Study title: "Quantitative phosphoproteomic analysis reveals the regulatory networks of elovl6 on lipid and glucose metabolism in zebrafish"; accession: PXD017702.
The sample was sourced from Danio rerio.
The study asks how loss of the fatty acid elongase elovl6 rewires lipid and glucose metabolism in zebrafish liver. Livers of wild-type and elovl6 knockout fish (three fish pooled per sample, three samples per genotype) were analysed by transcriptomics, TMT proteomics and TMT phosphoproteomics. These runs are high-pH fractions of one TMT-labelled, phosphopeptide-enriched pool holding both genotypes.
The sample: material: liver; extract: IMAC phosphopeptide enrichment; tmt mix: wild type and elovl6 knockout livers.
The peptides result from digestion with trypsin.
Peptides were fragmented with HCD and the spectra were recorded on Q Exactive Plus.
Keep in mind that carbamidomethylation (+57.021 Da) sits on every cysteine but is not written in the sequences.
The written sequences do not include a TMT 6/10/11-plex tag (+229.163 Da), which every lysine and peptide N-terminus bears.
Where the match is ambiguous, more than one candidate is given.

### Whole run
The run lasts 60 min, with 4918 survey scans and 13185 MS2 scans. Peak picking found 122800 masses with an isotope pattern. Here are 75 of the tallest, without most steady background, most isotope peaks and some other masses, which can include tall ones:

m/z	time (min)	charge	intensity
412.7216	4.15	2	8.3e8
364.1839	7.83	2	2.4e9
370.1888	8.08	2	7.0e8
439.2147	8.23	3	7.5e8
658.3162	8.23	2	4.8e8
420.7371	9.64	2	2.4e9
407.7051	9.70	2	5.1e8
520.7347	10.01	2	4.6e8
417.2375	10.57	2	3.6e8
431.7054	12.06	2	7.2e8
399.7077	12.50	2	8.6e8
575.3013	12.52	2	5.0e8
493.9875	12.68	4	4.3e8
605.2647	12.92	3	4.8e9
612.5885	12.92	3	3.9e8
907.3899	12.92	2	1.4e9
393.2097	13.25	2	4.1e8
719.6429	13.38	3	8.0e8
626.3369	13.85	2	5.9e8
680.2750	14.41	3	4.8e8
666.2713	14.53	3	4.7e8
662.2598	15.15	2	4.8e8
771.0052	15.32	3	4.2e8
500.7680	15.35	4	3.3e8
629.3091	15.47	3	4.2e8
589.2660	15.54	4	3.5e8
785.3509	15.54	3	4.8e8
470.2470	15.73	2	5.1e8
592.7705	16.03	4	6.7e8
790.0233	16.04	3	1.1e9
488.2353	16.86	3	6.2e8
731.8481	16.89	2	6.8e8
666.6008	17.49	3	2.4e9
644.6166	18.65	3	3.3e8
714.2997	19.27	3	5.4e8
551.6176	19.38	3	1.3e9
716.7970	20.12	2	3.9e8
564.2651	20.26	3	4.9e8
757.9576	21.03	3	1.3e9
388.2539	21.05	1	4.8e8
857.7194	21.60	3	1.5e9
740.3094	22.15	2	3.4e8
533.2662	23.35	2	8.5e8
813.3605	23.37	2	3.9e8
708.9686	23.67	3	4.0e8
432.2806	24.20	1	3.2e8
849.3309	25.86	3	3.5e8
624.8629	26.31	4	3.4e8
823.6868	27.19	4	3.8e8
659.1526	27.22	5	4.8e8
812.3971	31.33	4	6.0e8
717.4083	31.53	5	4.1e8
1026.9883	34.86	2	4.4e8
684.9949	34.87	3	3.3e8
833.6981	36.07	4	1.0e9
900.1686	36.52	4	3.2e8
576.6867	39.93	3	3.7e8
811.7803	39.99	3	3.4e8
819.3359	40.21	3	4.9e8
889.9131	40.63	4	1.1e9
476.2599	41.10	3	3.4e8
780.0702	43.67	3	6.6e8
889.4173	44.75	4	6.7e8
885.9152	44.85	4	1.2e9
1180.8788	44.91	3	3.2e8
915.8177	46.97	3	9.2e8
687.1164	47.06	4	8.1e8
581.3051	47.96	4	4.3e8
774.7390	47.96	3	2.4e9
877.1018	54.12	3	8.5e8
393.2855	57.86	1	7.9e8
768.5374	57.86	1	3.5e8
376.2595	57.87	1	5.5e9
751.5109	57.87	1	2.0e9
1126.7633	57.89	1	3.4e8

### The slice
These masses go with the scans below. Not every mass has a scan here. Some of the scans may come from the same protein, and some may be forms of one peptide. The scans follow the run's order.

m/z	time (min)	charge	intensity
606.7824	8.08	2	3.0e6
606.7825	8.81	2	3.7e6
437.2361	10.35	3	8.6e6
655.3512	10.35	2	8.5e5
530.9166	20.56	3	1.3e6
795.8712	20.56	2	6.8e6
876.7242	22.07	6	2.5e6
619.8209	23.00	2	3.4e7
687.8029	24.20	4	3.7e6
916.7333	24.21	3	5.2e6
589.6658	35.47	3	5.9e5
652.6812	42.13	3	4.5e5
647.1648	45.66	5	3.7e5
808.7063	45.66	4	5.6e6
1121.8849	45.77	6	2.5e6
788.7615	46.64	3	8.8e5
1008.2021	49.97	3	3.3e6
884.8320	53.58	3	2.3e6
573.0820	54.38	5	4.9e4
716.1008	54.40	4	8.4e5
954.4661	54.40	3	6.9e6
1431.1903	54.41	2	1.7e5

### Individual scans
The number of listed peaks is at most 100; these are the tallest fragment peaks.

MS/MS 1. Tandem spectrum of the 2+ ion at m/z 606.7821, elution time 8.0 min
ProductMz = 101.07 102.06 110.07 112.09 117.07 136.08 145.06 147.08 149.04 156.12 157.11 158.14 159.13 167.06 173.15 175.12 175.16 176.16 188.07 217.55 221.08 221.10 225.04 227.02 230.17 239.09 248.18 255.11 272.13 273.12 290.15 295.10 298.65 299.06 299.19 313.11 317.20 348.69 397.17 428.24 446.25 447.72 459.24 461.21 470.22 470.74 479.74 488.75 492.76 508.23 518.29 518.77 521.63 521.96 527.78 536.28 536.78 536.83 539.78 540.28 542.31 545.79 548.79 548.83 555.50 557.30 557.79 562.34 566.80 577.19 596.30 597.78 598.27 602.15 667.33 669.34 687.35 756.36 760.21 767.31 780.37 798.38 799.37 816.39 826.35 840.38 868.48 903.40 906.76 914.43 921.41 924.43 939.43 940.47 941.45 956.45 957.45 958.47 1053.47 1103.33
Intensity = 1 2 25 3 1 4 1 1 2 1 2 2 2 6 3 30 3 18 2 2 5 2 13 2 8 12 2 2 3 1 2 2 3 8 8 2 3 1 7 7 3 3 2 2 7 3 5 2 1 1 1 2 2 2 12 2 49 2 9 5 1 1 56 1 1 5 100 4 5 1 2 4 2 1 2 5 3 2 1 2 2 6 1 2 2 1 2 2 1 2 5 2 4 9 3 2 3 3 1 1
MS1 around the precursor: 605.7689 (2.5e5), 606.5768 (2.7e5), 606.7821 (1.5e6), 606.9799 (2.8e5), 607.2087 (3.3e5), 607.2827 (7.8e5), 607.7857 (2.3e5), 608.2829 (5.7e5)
Fragment annotation:
175.12 → y1
290.15 → y2
446.25 → y3
816.39 → y7
397.17 → b1
767.31 → b5
157.11 → y1-H2O
272.13 → y2-H2O
273.12 → y2-NH3
428.24 → y3-H2O
798.38 → y7-H2O
799.37 → y7-NH3
669.34 → b5-H3PO4
940.47 → b7-H3PO4
470.74 → b7-H3PO4++
557.79 → precursor-H3PO4++
597.78 → precursor-H2O++
598.27 → precursor-NH3++
112.09 → imm. R-NH3
230.17 → tag ion
What it could be:
1. S[+79.9663]PASDRDR (highly likely)

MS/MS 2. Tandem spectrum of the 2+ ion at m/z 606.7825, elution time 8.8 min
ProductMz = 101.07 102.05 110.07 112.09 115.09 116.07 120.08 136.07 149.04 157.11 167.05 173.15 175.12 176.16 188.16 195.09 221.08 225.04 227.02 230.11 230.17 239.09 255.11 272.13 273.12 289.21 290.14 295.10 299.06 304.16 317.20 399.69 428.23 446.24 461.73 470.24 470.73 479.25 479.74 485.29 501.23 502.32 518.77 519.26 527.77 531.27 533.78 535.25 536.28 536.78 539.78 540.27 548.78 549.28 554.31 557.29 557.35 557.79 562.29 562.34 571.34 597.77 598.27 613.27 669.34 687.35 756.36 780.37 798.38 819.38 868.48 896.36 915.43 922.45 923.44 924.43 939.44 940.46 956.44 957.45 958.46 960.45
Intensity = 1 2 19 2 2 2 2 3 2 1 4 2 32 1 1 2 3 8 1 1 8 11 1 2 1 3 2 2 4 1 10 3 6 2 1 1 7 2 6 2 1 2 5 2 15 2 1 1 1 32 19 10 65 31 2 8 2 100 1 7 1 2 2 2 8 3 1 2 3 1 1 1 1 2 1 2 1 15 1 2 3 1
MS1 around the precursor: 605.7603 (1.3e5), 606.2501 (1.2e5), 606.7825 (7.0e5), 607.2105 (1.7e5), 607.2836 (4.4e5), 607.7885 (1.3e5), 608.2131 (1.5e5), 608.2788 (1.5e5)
The same precursor as scan 1. A modification may sit on another residue here, which would move the fragments between the two sites. The peaks in common include that scan's y1, y2 and y3.
Fragment annotation:
175.12 → y1
290.14 → y2
446.24 → y3
896.36 → y7
317.20 → b1
485.29 → b3
157.11 → y1-H2O
272.13 → y2-H2O
273.12 → y2-NH3
428.23 → y3-H2O
798.38 → y7-H3PO4
399.69 → y7-H3PO4++
554.31 → b4-H3PO4
669.34 → b5-H3PO4
940.46 → b7-H3PO4
470.73 → b7-H3PO4++
289.21 → a1
557.79 → precursor-H3PO4++
597.77 → precursor-H2O++
598.27 → precursor-NH3++
112.09 → imm. R-NH3
230.17 → tag ion
What it could be:
1. SPAS[+79.9663]DRDR (almost certain)

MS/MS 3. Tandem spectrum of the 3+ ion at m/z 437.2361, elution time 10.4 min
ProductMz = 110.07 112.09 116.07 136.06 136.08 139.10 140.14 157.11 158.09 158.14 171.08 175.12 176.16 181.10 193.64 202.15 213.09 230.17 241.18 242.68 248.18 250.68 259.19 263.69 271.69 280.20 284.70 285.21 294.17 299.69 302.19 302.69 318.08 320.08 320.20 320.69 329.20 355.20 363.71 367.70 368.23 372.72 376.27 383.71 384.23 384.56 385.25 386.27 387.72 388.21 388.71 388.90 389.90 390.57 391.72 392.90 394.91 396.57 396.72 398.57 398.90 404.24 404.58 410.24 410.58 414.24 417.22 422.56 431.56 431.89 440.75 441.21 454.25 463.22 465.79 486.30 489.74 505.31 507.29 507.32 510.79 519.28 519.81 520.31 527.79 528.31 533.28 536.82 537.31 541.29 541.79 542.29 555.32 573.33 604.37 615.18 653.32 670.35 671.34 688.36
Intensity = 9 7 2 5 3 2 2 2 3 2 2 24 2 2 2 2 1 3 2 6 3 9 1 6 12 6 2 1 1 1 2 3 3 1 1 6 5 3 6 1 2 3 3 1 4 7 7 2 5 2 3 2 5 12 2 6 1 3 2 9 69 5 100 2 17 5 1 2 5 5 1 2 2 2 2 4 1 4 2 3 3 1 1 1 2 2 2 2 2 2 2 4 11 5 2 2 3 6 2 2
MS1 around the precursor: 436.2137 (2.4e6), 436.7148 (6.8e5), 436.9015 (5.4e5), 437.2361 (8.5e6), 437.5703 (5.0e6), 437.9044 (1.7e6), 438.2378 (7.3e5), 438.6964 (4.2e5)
Fragment annotation:
175.12 → y1
385.25 → y3
486.30 → y4
386.27 → b1
193.64 → b1++
271.69 → b2++
329.20 → b3++
463.22 → b5++
157.11 → y1-H2O
158.09 → y1-NH3
368.23 → y3-NH3
555.32 → y5-H3PO4
670.35 → y6-H3PO4
320.20 → b3-H2O++
320.69 → b3-NH3++
363.71 → b4-H3PO4++
414.24 → b5-H3PO4++
404.58 → precursor-H3PO4+++
431.56 → precursor-NH3+++
112.09 → imm. R-NH3
230.17 → tag ion
431.89 → precursor-NH3+++ isotope
What it could be:
1. RRDS[+79.9663]TPLR (highly likely)

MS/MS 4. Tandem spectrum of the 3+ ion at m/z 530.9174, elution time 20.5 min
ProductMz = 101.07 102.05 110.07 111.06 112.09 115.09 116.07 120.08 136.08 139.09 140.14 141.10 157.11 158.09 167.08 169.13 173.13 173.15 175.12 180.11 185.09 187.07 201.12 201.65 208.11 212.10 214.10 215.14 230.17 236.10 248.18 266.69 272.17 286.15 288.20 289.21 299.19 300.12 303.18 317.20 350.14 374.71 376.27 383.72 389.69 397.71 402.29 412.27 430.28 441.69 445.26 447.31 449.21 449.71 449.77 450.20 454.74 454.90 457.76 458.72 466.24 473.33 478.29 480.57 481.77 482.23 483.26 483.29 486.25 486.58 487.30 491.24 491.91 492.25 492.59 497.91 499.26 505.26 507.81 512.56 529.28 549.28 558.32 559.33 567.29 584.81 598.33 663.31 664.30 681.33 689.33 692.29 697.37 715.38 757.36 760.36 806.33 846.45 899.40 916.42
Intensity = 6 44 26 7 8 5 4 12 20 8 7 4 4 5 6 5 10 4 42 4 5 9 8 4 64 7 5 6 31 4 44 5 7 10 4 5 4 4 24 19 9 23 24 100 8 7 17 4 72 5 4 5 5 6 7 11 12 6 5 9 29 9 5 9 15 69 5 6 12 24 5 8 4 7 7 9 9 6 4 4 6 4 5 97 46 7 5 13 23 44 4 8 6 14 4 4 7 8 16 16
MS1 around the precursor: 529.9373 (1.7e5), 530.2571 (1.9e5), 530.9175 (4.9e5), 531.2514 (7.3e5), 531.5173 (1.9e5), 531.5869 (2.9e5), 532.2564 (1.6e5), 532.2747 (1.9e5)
Fragment annotation:
175.12 → y1
303.18 → y2
466.24 → y3
567.29 → y4
681.33 → y5
389.69 → y6++
317.20 → b1
430.28 → b2
559.33 → b3
157.11 → y1-H2O
158.09 → y1-NH3
286.15 → y2-NH3
449.21 → y3-NH3
549.28 → y4-H2O
663.31 → y5-H2O
664.30 → y5-NH3
412.27 → b2-H2O
715.38 → b5-H3PO4
289.21 → a1
402.29 → a2
101.07 → imm. Q
102.05 → imm. E
112.09 → imm. R-NH3
136.08 → imm. Y
230.17 → tag ion
What it could be:
1. SIESS[+79.9663]PNTYQR (more likely than not)
2. SIES[+79.9663]SPNTYQR (less likely)
The doubt is over which residue is modified.

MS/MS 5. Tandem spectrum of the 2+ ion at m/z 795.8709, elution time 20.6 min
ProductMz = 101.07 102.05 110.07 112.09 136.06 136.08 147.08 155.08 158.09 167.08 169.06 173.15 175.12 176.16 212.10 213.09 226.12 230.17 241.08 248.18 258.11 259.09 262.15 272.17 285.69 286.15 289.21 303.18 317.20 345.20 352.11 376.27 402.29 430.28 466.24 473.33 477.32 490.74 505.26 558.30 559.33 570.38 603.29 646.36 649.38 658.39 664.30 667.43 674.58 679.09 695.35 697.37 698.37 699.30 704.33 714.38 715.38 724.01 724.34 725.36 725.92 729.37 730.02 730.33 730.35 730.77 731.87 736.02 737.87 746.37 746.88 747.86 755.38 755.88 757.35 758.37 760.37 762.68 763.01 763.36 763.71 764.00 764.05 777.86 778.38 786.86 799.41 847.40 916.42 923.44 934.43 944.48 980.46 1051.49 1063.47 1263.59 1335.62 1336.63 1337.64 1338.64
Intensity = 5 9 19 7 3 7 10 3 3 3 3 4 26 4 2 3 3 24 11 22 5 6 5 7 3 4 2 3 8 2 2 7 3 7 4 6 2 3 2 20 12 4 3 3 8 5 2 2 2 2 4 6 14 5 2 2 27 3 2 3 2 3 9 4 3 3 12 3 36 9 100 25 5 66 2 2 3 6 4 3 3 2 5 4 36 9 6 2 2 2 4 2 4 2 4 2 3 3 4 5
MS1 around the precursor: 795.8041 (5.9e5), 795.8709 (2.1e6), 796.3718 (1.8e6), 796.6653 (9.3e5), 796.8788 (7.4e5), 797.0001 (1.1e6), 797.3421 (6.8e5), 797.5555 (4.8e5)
Fragment annotation:
175.12 → y1
303.18 → y2
466.24 → y3
778.38 → y6
317.20 → b1
430.28 → b2
559.33 → b3
646.36 → b4
158.09 → y1-NH3
286.15 → y2-NH3
664.30 → y5-NH3
760.37 → y6-H2O
847.40 → y7-H3PO4
934.43 → y8-H3PO4
1063.47 → y9-H3PO4
715.38 → b5-H3PO4
289.21 → a1
402.29 → a2
746.88 → precursor-H3PO4++
786.86 → precursor-H2O++
101.07 → imm. Q
102.05 → imm. E
112.09 → imm. R-NH3
136.08 → imm. Y
230.17 → tag ion
What it could be:
1. SIESS[+79.9663]PNTYQR (almost certain)

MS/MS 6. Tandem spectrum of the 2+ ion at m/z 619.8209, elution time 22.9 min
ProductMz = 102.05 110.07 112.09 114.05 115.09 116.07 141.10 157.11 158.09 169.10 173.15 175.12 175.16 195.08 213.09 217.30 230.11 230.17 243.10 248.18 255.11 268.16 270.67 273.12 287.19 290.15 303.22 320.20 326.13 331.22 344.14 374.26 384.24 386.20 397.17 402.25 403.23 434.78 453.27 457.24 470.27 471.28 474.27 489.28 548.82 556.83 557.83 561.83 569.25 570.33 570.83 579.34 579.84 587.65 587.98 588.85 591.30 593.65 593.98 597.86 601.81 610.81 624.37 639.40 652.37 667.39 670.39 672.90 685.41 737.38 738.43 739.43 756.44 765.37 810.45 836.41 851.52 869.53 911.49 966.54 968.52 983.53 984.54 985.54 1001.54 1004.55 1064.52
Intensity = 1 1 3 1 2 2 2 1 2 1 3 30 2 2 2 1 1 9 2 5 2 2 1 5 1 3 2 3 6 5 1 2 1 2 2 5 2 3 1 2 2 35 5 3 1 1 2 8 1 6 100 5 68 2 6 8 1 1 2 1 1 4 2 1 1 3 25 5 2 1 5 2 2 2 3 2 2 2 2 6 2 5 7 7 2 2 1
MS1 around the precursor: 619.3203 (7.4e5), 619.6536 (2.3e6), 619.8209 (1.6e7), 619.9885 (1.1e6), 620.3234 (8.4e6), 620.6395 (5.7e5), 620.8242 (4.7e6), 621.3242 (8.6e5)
Fragment annotation:
175.12 → y1
290.15 → y2
403.23 → y3
474.27 → y4
670.39 → y6
331.22 → b1
402.25 → b2
569.25 → b3
765.37 → b5
836.41 → b6
1064.52 → b8
157.11 → y1-H2O
158.09 → y1-NH3
273.12 → y2-NH3
386.20 → y3-NH3
457.24 → y4-NH3
652.37 → y6-H2O
810.45 → y8-H3PO4
384.24 → b2-H2O
471.28 → b3-H3PO4
667.39 → b5-H3PO4
738.43 → b6-H3PO4
851.52 → b7-H3PO4
966.54 → b8-H3PO4
303.22 → a1
374.26 → a2
737.38 → a5
570.83 → precursor-H3PO4++
610.81 → precursor-H2O++
268.16 → internal-PVA
112.09 → imm. R-NH3
230.17 → tag ion
What it could be:
1. TAS[+79.9663]PVAIDR (almost certain)

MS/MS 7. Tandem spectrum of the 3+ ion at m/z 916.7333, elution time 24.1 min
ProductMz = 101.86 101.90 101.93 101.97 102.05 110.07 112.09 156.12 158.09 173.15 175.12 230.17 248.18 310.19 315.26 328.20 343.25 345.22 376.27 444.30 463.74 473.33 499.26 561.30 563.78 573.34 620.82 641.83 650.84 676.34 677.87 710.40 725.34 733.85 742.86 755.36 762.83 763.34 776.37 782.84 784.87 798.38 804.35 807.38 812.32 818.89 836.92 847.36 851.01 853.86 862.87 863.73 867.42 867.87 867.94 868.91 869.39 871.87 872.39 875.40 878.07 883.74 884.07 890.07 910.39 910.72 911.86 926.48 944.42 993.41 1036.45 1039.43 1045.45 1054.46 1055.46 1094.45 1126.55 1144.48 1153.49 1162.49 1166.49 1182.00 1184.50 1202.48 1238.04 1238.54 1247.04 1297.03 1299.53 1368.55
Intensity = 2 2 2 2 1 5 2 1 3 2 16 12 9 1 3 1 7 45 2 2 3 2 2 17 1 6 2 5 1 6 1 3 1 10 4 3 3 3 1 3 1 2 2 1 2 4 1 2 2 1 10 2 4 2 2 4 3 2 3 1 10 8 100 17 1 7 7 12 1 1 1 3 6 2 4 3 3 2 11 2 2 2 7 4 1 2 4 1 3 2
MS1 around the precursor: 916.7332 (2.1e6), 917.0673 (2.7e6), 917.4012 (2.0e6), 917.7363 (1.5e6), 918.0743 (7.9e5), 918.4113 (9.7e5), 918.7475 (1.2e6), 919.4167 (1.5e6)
Fragment annotation:
175.12 → y1
345.22 → y3
561.30 → y5
1055.46 → y9
1184.50 → y10
1299.53 → y11
911.86 → y15++
343.25 → b1
444.30 → b2
573.34 → b3
710.40 → b4
926.48 → b6
463.74 → b6++
499.26 → b7++
1126.55 → b8
563.78 → b8++
641.83 → b9++
782.84 → b11++
847.36 → b12++
993.41 → b14++
1094.45 → b16++
1202.48 → b18++
158.09 → y1-NH3
328.20 → y3-NH3
1166.49 → y10-H2O
1368.55 → y12-H3PO4
762.83 → y13-H3PO4++
862.87 → y15-H3PO4++
1039.43 → y18-H3PO4++
676.34 → b10-H3PO4++
733.85 → b11-H3PO4++
798.38 → b12-H3PO4++
944.42 → b14-H3PO4++
1045.45 → b16-H3PO4++
1153.49 → b18-H3PO4++
1182.00 → b19-H3PO4++
1238.54 → b20-H3PO4++
315.26 → a1
884.07 → precursor-H3PO4+++
910.72 → precursor-H2O+++
102.05 → imm. E
110.07 → imm. H
112.09 → imm. R-NH3
230.17 → tag ion
What it could be:
1. LTEHTDAERS[+79.9663]DEEYSDTDGLR (almost certain)

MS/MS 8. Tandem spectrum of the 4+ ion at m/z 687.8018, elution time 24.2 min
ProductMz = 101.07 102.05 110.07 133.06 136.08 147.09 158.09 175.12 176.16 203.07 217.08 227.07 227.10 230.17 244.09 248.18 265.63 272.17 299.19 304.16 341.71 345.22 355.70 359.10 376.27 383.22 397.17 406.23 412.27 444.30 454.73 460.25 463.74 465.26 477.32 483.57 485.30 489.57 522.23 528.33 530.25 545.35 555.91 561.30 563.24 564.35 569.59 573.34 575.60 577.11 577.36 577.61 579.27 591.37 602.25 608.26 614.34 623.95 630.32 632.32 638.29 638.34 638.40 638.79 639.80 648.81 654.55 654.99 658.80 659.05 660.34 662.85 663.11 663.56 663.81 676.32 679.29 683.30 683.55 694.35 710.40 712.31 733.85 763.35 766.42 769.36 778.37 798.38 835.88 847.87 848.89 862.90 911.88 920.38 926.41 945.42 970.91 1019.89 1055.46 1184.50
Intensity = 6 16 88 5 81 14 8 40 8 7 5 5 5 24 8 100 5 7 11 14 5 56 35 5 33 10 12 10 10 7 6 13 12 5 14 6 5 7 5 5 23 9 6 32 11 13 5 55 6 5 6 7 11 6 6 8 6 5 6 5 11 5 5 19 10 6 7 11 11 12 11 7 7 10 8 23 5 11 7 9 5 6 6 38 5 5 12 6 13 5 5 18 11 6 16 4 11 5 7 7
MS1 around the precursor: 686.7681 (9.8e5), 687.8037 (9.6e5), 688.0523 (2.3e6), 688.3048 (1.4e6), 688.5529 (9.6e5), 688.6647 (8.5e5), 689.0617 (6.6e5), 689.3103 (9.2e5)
The same neutral mass as scan 7, in a different charge state and at about the same time. Recurring here: scan 7's b3, b4, b6++, y1, y3, y5, y9 and y10.
Fragment annotation:
175.12 → y1
345.22 → y3
460.25 → y4
561.30 → y5
676.32 → y6
763.35 → y7
926.41 → y8
1055.46 → y9
1184.50 → y10
1019.89 → y17++
444.30 → b2
573.34 → b3
710.40 → b4
355.70 → b4++
406.23 → b5++
463.74 → b6++
522.23 → b11+++
911.88 → b13++
608.26 → b13+++
158.09 → y1-NH3
920.38 → y16-H3PO4++
970.91 → y17-H3PO4++
454.73 → b6-H2O++
733.85 → b11-H3PO4++
798.38 → b12-H3PO4++
862.90 → b13-H3PO4++
545.35 → a3
683.30 → precursor-H2O++++
683.55 → precursor-NH3++++
203.07 → internal-SD
217.08 → internal-TD
102.05 → imm. E
110.07 → imm. H
136.08 → imm. Y
230.17 → tag ion
What it could be:
1. LTEHTDAERS[+79.9663]DEEYSDTDGLR (more likely than not)
2. LTEHT[+79.9663]DAERSDEEYSDTDGLR (less likely)
The doubt is over which residue is modified.

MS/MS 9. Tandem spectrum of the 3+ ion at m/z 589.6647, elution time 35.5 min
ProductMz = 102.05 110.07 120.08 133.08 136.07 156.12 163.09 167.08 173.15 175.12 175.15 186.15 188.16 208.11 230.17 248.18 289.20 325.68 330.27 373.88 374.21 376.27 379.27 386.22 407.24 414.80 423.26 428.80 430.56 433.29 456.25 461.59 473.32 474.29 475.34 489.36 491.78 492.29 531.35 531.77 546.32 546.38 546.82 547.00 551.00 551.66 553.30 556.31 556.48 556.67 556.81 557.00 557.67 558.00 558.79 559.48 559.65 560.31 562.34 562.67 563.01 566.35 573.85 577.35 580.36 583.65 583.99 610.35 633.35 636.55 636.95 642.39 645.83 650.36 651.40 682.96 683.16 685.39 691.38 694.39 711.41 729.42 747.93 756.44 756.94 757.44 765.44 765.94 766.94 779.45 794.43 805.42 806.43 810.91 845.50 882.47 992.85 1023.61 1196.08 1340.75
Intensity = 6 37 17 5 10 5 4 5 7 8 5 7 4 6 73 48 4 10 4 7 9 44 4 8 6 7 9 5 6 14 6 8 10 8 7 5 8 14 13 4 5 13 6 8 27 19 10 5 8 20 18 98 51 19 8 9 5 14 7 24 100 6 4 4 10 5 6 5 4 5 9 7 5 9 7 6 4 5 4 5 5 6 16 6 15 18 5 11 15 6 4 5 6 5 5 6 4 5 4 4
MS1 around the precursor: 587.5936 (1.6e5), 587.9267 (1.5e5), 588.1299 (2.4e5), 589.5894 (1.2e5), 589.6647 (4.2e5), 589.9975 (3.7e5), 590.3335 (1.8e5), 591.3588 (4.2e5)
Fragment annotation:
376.27 → y1
433.29 → y2
580.36 → y3
651.40 → y4
779.45 → y5
642.39 → y7++
558.79 → b5++
386.22 → b2-H3PO4
289.20 → a1
557.00 → precursor-H3PO4+++
583.65 → precursor-H2O+++
120.08 → imm. F
230.17 → tag ion
583.99 → precursor-H2O+++ isotope
What it could be:
1. SS[+79.9663]FKQAFGK (about even)
2. S[+79.9663]SFKQAFGK (about even)
The doubt is over which residue is modified.

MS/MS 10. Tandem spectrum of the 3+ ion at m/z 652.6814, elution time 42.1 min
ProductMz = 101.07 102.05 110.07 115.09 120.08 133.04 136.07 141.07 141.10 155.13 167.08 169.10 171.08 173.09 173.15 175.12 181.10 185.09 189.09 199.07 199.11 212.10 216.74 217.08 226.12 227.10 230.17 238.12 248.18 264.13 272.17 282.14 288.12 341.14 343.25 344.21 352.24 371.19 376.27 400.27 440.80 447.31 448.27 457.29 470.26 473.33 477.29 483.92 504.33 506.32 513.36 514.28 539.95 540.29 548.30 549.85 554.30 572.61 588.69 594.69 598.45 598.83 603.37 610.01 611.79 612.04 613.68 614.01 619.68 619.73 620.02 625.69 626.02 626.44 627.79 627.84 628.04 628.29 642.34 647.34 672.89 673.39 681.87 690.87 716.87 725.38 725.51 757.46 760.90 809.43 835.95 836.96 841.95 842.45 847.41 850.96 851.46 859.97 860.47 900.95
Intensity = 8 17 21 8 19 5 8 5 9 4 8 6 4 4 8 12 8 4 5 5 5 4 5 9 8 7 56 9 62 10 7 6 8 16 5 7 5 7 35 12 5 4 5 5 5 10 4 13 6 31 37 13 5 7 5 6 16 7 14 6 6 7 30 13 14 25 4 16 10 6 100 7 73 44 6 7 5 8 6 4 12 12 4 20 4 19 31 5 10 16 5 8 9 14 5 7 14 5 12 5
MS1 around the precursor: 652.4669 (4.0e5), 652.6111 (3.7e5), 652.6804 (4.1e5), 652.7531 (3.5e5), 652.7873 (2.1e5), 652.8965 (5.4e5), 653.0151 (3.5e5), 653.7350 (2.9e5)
Fragment annotation:
376.27 → y1
440.80 → y3++
506.32 → y4++
672.89 → y7++
344.21 → b1
514.28 → b3-H3PO4
847.41 → b6-H3PO4
620.02 → precursor-H3PO4+++
120.08 → imm. F
230.17 → tag ion
673.39 → y7++ isotope
What it could be:
1. NS[+79.9663]TFADMFKK (more likely than not)
2. NST[+79.9663]FADMFKK (less likely)
The doubt is over which residue is modified.

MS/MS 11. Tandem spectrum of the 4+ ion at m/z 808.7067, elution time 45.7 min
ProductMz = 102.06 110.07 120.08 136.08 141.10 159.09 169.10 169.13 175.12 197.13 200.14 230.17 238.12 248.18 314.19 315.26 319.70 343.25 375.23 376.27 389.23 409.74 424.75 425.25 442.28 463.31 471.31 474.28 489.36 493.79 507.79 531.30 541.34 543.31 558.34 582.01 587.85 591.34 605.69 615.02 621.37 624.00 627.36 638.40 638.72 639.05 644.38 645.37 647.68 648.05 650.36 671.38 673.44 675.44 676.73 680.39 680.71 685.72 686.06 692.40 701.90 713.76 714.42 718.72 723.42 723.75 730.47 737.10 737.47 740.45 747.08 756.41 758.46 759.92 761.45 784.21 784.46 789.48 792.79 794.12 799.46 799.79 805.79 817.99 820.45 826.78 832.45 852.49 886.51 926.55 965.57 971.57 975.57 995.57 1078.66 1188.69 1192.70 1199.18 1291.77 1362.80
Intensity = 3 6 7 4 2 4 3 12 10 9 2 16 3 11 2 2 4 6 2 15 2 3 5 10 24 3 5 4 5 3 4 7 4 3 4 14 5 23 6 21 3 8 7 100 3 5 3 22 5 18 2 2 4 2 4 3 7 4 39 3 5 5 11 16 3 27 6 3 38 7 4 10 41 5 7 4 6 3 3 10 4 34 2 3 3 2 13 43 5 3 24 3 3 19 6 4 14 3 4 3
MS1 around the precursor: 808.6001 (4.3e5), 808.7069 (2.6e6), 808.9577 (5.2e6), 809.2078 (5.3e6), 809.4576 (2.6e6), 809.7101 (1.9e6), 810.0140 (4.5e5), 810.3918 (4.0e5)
Fragment annotation:
175.12 → y1
442.28 → y4
541.34 → y5
638.40 → y6
319.70 → y6++
737.47 → y7
852.49 → y8
965.57 → y9
1078.66 → y10
1192.70 → y11
1291.77 → y12
1362.80 → y13
638.72 → y16+++
713.76 → y18+++
343.25 → b1
471.31 → b2
558.34 → b3
645.37 → b4
758.46 → b5
926.55 → b7
624.00 → b13+++
647.68 → b14+++
680.71 → b15+++
718.72 → b16+++
756.41 → b17+++
832.45 → b19+++
425.25 → y4-NH3
621.37 → y6-NH3
474.28 → y9-H2O++
587.85 → y11-H2O++
1188.69 → y21-H3PO4++
627.36 → b4-H2O
740.45 → b5-H2O
995.57 → b8-H3PO4
789.48 → b11-H3PO4++
817.99 → b12-H3PO4++
886.51 → b13-H3PO4++
971.57 → b15-H3PO4++
1199.18 → b19-H3PO4++
315.26 → a1
730.47 → a5
784.21 → precursor-H3PO4++++
141.10 → internal-PA-CO
169.10 → internal-PA
169.13 → internal-VP-CO
197.13 → internal-VP
110.07 → imm. H
230.17 → tag ion
639.05 → y16+++ isotope
784.46 → precursor-H3PO4++++ isotope
What it could be:
1. LQSSIPAS[+79.9663]PQKGHAVNLLDVPVPVAR (almost certain)

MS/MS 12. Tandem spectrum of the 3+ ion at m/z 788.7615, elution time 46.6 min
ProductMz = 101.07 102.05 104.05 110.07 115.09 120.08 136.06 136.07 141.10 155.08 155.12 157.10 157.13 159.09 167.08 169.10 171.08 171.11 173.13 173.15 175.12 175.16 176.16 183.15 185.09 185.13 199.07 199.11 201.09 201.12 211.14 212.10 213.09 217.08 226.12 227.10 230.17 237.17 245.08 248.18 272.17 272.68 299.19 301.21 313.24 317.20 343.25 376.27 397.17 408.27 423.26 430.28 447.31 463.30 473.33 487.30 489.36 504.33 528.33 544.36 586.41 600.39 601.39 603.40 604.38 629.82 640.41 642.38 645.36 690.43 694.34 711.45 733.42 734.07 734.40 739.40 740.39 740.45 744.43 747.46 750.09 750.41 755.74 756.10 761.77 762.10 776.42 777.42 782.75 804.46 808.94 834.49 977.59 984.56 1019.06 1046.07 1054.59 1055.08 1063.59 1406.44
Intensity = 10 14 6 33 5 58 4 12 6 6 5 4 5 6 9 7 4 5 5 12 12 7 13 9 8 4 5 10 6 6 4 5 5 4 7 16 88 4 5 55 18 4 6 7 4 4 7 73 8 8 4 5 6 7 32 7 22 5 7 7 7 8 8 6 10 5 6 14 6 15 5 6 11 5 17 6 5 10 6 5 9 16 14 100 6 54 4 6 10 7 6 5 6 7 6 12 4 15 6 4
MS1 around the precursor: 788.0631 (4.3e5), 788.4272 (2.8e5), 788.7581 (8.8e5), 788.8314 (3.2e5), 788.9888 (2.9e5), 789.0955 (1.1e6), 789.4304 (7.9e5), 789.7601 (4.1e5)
Fragment annotation:
376.27 → y1
489.36 → y2
603.40 → y3
690.43 → y4
984.56 → y13++
397.17 → b1
629.82 → b6++
694.34 → b7++
645.36 → b7-H3PO4++
739.40 → b9-H3PO4++
756.10 → precursor-H3PO4+++
782.75 → precursor-H2O+++
102.05 → imm. E
120.08 → imm. F
230.17 → tag ion
What it could be:
1. S[+79.9663]FEEKVESTVSNIK (almost certain)

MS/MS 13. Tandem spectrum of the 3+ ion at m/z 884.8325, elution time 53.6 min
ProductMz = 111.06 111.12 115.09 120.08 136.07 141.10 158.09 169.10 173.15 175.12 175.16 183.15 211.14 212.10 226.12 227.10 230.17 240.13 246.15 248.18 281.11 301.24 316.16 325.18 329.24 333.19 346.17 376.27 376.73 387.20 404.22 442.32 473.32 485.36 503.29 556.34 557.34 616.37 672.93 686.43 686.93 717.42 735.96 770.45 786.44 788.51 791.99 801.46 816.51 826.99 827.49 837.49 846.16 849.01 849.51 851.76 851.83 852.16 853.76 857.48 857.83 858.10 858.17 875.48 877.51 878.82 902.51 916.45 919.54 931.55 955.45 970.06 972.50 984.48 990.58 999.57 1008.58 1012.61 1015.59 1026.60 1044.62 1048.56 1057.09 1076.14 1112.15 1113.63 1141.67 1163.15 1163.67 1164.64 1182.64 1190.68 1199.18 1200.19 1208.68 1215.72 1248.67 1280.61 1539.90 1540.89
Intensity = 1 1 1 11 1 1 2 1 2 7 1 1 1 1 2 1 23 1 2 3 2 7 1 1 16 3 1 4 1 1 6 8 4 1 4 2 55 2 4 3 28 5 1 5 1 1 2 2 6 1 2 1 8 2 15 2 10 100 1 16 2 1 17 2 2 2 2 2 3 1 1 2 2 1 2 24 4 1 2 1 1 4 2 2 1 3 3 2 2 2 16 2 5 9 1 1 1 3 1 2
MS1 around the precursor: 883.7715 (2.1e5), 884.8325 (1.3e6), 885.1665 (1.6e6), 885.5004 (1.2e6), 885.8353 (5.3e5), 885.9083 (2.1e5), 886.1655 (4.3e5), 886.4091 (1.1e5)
Fragment annotation:
175.12 → y1
246.15 → y2
333.19 → y3
404.22 → y4
503.29 → y5
616.37 → y6
717.42 → y7
955.45 → y9
1280.61 → y12
1048.56 → y17++
329.24 → b1
442.32 → b2
557.34 → b3
801.46 → b5
902.51 → b6
1015.59 → b7
686.93 → b8++
791.99 → b10++
849.51 → b11++
158.09 → y1-NH3
316.16 → y3-NH3
387.20 → y4-NH3
786.44 → y8-H3PO4
857.48 → y9-H3PO4
972.50 → y10-H3PO4
1182.64 → y12-H3PO4
1539.90 → y13-H3PO4
770.45 → y13-H3PO4++
826.99 → y14-H3PO4++
877.51 → y15-H3PO4++
999.57 → y17-H3PO4++
1057.09 → y18-H3PO4++
1113.63 → y19-H3PO4++
919.54 → b13-H3PO4++
970.06 → b14-H3PO4++
1026.60 → b15-H3PO4++
1076.14 → b16-H3PO4++
1190.68 → b19-H3PO4++
301.24 → a1
852.16 → precursor-H3PO4+++
878.82 → precursor-H2O+++
183.15 → internal-PL-CO
211.14 → internal-PL
346.17 → internal-PFT
816.51 → internal-PFTIK
120.08 → imm. F
230.17 → tag ion
827.49 → y14-H3PO4++ isotope
1540.89 → y13-H3PO4 isotope
What it could be:
1. VIDPFTIKPLDAS[+79.9663]TIVASAR (almost certain)

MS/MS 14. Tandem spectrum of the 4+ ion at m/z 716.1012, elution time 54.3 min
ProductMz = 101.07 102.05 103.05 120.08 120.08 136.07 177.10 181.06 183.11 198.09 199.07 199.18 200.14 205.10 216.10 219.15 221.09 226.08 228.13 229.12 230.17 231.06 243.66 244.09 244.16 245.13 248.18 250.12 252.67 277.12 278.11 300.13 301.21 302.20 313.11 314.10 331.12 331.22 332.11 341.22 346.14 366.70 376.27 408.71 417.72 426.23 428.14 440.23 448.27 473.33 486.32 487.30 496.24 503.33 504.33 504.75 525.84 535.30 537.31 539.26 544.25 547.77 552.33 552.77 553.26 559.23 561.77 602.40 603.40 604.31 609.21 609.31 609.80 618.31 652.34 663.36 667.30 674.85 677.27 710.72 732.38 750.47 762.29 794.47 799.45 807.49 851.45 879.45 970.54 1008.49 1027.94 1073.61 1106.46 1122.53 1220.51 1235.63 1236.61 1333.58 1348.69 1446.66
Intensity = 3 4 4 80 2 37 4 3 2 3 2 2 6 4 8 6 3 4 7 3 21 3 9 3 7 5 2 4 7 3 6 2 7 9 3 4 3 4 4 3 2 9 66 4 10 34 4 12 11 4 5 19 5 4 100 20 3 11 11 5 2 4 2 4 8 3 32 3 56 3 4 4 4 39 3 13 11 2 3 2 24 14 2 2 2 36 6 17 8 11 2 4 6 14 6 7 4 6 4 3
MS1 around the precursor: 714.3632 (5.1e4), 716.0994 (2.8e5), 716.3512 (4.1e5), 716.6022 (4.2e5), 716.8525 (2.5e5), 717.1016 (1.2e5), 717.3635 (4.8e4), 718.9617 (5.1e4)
Fragment annotation:
376.27 → y1
504.33 → y2
252.67 → y2++
603.40 → y3
302.20 → y3++
750.47 → y4
807.49 → y5
970.54 → y6
301.21 → b1
448.27 → b2
535.30 → b3
663.36 → b4
1106.46 → b7
1220.51 → b8
1333.58 → b9
1446.66 → b10
486.32 → y2-H2O
487.30 → y2-NH3
244.16 → y2-NH3++
732.38 → b5-H3PO4
879.45 → b6-H3PO4
1008.49 → b7-H3PO4
1122.53 → b8-H3PO4
1235.63 → b9-H3PO4
1348.69 → b10-H3PO4
177.10 → internal-GF-CO
198.09 → internal-SQ-H2O
200.14 → internal-NL-CO
205.10 → internal-GF
216.10 → internal-SQ
221.09 → internal-YG
226.08 → internal-EN-H2O
228.13 → internal-NL
229.12 → internal-LD
231.06 → internal-DD
244.09 → internal-EN
250.12 → internal-NY-CO
277.12 → internal-FE
278.11 → internal-NY
313.11 → internal-DTN-H2O
314.10 → internal-DDT-H2O
331.12 → internal-DTN
332.11 → internal-DDT
341.22 → internal-NLL
101.07 → imm. Q
102.05 → imm. E
120.08 → imm. F
136.07 → imm. Y
230.17 → tag ion
What it could be:
1. AFSQS[+79.9663]FENLLDDTNYGFVQK (almost certain)

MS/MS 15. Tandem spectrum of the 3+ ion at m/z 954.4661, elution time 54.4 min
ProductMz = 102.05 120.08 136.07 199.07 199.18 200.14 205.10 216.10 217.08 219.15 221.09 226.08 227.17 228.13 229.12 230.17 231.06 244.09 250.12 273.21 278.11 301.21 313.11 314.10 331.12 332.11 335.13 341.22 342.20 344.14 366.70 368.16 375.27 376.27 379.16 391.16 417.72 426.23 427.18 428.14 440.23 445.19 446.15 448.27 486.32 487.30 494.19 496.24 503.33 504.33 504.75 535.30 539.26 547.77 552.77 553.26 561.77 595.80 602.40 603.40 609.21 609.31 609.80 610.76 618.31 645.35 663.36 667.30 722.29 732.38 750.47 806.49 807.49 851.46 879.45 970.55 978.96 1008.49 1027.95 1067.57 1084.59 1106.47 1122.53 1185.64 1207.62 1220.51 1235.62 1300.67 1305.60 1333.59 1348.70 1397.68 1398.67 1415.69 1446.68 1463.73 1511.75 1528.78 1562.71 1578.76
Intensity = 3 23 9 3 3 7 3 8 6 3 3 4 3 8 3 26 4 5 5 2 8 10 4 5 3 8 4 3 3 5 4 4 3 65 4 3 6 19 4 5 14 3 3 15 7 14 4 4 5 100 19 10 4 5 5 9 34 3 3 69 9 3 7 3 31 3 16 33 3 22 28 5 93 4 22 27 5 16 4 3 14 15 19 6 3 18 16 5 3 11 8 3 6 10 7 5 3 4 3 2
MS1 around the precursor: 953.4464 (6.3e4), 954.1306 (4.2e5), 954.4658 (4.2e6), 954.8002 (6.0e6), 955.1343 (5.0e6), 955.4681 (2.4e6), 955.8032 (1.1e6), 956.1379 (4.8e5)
Same neutral mass as scan 14, at another charge and at about the same time. The peaks in common include scan 14's b9, b10, y1, y2, y3, y4, y5 and y6.
Fragment annotation:
376.27 → y1
504.33 → y2
603.40 → y3
750.47 → y4
807.49 → y5
970.55 → y6
1084.59 → y7
1185.64 → y8
1300.67 → y9
1415.69 → y10
1528.78 → y11
301.21 → b1
448.27 → b2
535.30 → b3
663.36 → b4
1106.47 → b7
1220.51 → b8
1333.59 → b9
1446.68 → b10
486.32 → y2-H2O
487.30 → y2-NH3
1067.57 → y7-NH3
1397.68 → y10-H2O
1398.67 → y10-NH3
1511.75 → y11-NH3
645.35 → b4-H2O
732.38 → b5-H3PO4
879.45 → b6-H3PO4
1008.49 → b7-H3PO4
1122.53 → b8-H3PO4
1235.62 → b9-H3PO4
1348.70 → b10-H3PO4
1463.73 → b11-H3PO4
1578.76 → b12-H3PO4
273.21 → a1
1305.60 → a9
199.07 → internal-DT-H2O
199.18 → internal-LL-CO
200.14 → internal-NL-CO
205.10 → internal-GF
216.10 → internal-SQ
217.08 → internal-DT
221.09 → internal-YG
226.08 → internal-EN-H2O
227.17 → internal-LL
228.13 → internal-NL
229.12 → internal-LD
231.06 → internal-DD
244.09 → internal-EN
250.12 → internal-NY-CO
278.11 → internal-NY
313.11 → internal-DTN-H2O
314.10 → internal-DDT-H2O
331.12 → internal-DTN
332.11 → internal-DDT
335.13 → internal-NYG
341.22 → internal-NLL
342.20 → internal-LLD
344.14 → internal-LDD
368.16 → internal-YGF
379.16 → internal-TNY
391.16 → internal-FEN
445.19 → internal-LDDT
446.15 → internal-DDTN
494.19 → internal-DTNY
102.05 → imm. E
120.08 → imm. F
136.07 → imm. Y
230.17 → tag ion
What it could be:
1. AFSQS[+79.9663]FENLLDDTNYGFVQK (almost certain)

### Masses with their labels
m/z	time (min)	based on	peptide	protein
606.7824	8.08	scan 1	S[+79.9663]PASDRDR	tut7
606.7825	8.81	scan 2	SPAS[+79.9663]DRDR	tut7
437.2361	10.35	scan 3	RRDS[+79.9663]TPLR	map7d1a
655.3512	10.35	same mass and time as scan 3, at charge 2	RRDS[+79.9663]TPLR	map7d1a
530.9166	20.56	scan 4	SIESS[+79.9663]PNTYQR (site uncertain)	tut7
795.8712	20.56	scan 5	SIESS[+79.9663]PNTYQR	tut7
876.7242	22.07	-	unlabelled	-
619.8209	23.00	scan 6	TAS[+79.9663]PVAIDR	map7d1a
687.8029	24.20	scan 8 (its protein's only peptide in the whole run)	LTEHTDAERS[+79.9663]DEEYSDTDGLR (site uncertain)	trappc10 (rests on one peptide)
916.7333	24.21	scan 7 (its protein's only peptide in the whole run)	LTEHTDAERS[+79.9663]DEEYSDTDGLR	trappc10 (rests on one peptide)
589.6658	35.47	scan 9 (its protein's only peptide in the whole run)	SS[+79.9663]FKQAFGK (site uncertain)	nav2b (rests on one peptide)
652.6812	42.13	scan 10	NS[+79.9663]TFADMFKK (site uncertain)	tktb
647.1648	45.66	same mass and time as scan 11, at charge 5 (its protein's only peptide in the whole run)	LQSSIPAS[+79.9663]PQKGHAVNLLDVPVPVAR	dnm1l (rests on one peptide)
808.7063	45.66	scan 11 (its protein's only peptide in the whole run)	LQSSIPAS[+79.9663]PQKGHAVNLLDVPVPVAR	dnm1l (rests on one peptide)
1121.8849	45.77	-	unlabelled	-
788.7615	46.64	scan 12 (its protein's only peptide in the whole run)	S[+79.9663]FEEKVESTVSNIK	tpd52l1 (rests on one peptide)
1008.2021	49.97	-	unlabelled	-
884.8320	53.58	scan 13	VIDPFTIKPLDAS[+79.9663]TIVASAR	tktb
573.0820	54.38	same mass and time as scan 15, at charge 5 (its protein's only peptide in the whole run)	AFSQS[+79.9663]FENLLDDTNYGFVQK	tbc1d15 (rests on one peptide)
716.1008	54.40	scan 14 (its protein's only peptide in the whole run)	AFSQS[+79.9663]FENLLDDTNYGFVQK	tbc1d15 (rests on one peptide)
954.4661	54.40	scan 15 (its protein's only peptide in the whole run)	AFSQS[+79.9663]FENLLDDTNYGFVQK	tbc1d15 (rests on one peptide)
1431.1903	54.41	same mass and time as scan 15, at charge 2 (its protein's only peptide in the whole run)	AFSQS[+79.9663]FENLLDDTNYGFVQK	tbc1d15 (rests on one peptide)

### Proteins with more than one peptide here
- Scans 1, 2, 4 and 5: 2 peptides of Terminal uridylyltransferase 7 (tut7, A0AC58JMP8). These scans cover residues 1136-1154 of its 1198 residues.
- Scans 3 and 6: 2 peptides of MAP7 domain-containing protein 1a isoform X1 (map7d1a, A0AB32T9H0). These scans cover residues 325-332 and 428-436 of its 785 residues.
- Scans 10 and 13: 2 peptides of transketolase (tktb, Q6PHI8). These scans cover residues 347-356 and 534-553 of its 625 residues.